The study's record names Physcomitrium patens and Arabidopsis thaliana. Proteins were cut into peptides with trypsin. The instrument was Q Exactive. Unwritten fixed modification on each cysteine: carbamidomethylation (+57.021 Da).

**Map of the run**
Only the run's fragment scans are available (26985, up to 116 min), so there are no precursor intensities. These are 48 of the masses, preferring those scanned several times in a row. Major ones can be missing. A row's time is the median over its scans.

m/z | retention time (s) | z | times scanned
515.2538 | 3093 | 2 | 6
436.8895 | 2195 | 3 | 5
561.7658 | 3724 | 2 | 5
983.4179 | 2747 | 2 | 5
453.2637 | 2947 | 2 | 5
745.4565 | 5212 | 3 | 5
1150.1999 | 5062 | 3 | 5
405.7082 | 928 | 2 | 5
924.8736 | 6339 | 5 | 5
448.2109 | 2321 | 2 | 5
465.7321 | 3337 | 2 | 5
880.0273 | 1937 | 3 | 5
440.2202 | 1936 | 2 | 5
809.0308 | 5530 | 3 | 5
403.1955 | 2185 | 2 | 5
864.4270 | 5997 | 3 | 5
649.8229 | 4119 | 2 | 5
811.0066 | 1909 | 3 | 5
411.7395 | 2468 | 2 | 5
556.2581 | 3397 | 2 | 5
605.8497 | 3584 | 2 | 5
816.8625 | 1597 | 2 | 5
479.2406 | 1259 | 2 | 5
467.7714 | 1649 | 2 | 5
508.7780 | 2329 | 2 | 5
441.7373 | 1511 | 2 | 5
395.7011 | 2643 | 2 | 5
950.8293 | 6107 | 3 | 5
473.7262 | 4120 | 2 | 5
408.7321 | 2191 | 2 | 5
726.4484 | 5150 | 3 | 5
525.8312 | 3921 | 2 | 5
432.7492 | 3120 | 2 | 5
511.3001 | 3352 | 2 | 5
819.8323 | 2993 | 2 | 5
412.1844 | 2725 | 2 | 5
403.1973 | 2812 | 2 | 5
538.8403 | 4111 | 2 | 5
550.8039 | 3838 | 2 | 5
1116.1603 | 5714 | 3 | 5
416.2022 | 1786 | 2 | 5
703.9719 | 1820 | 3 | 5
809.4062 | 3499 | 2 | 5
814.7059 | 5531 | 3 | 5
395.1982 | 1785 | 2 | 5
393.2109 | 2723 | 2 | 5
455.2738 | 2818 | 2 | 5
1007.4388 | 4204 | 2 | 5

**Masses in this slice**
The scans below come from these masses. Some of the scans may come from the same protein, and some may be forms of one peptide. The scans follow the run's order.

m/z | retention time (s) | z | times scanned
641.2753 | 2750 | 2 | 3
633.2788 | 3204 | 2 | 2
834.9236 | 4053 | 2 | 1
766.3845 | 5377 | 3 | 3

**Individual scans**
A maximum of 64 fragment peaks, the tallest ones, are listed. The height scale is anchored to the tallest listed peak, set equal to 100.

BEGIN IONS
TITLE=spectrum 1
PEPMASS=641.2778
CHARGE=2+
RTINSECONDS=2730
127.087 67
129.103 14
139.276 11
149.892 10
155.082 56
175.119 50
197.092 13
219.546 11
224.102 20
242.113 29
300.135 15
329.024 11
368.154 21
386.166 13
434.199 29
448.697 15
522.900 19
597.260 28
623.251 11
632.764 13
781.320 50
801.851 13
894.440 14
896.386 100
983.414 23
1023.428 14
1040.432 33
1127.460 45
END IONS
Suggested sequence: GPSGSPW(+15.99)YGSDR, low, 60%; alternatively GPSGSP(+15.99)WYGSDR, very low, 10%
Too few site-determining ions to place the modification firmly.
Peak labels for the leading candidate: [(127.087, "a2"), (155.082, "b2"), (175.119, "y1"), (224.102, "b3-H2O"), (242.113, "b3"), (300.135, "internal-PW(+15.99)"), (368.154, "b5-H2O"), (386.166, "b5"), (434.199, "y4"), (448.697, "y7++"), (597.260, "y5"), (632.764, "parent-NH3++"), (781.320, "y6-H2O"), (896.386, "y7"), (983.414, "y8"), (1040.432, "y9"), (1127.460, "y10")]

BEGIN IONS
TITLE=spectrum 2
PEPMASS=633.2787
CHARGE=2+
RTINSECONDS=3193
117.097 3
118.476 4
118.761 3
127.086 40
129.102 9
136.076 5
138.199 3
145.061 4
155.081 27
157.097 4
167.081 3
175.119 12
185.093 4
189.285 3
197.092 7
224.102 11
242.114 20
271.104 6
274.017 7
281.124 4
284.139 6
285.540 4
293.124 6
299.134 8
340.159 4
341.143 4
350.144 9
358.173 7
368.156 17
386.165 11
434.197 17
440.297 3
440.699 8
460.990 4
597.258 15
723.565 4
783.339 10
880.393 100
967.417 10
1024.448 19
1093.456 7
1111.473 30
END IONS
Suggested sequence: GPSGSPWYGSDR, high, 99%
Peak labels: [(127.086, "a2"), (136.076, "Imm-Y"), (145.061, "internal-SG"), (155.081, "b2"), (157.097, "internal-PS-CO"), (167.081, "internal-PS-H2O"), (175.119, "y1"), (185.093, "internal-PS"), (224.102, "b3-H2O"), (242.114, "b3"), (281.124, "b4-H2O"), (284.139, "internal-PW"), (299.134, "b4"), (358.173, "a5"), (368.156, "b5-H2O"), (386.165, "b5"), (434.197, "y4"), (440.699, "y7++"), (597.258, "y5"), (783.339, "y6"), (880.393, "y7"), (967.417, "y8"), (1024.448, "y9"), (1093.456, "y10-H2O"), (1111.473, "y10")]

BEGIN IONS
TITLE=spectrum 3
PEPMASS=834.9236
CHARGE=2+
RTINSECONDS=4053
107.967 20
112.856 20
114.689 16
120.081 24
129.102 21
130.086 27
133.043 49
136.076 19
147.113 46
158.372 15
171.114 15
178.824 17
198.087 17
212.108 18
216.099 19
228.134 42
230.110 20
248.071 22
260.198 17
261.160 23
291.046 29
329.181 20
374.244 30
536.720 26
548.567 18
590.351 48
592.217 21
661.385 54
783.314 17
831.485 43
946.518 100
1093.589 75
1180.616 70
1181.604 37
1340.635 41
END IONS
Suggested sequence: IGGTCSFN(+0.98)GLATQTIK, fairly high, 90%
Peak labels: [(120.081, "Imm-F"), (129.102, "y1-H2O"), (130.086, "y1-NH3"), (133.043, "Imm-C(cam)"), (147.113, "y1"), (171.114, "b2"), (198.087, "internal-GGT-H2O"), (216.099, "internal-GGT"), (228.134, "b3"), (248.071, "internal-CS"), (260.198, "y2"), (329.181, "b4"), (590.351, "y5"), (661.385, "y6"), (831.485, "y8"), (946.518, "y9"), (1093.589, "y10"), (1180.616, "y11"), (1340.635, "y12")]

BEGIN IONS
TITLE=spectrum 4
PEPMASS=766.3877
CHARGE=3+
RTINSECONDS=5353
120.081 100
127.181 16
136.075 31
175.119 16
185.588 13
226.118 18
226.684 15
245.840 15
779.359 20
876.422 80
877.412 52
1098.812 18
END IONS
Suggested sequence: VGTTLATDVLQSSFPPSSGEFR as its M+1 isotope, low, 60%
Peak labels: [(120.081, "Imm-F"), (175.119, "y1"), (226.118, "y3++"), (779.359, "y7"), (876.422, "y8"), (877.412, "y16++")]

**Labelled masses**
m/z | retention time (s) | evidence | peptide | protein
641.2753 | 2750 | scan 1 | GPSGSPW(+15.99)YGSDR (uncertain) | LHCB1.1 (or a close relative), if the peptide is right
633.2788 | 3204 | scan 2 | GPSGSPWYGSDR | LHCB1.1 (or a close relative)
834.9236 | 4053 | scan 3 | IGGTCSFN(+0.98)GLATQTIK | glucan endo-1,3-beta-D-glucosidase (A0A654F4Y2)
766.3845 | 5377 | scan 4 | VGTTLATDVLQSSFPPSSGEFR as its M+1 isotope (uncertain) | glucan endo-1,3-beta-D-glucosidase (A0A654F4Y2), if the peptide is right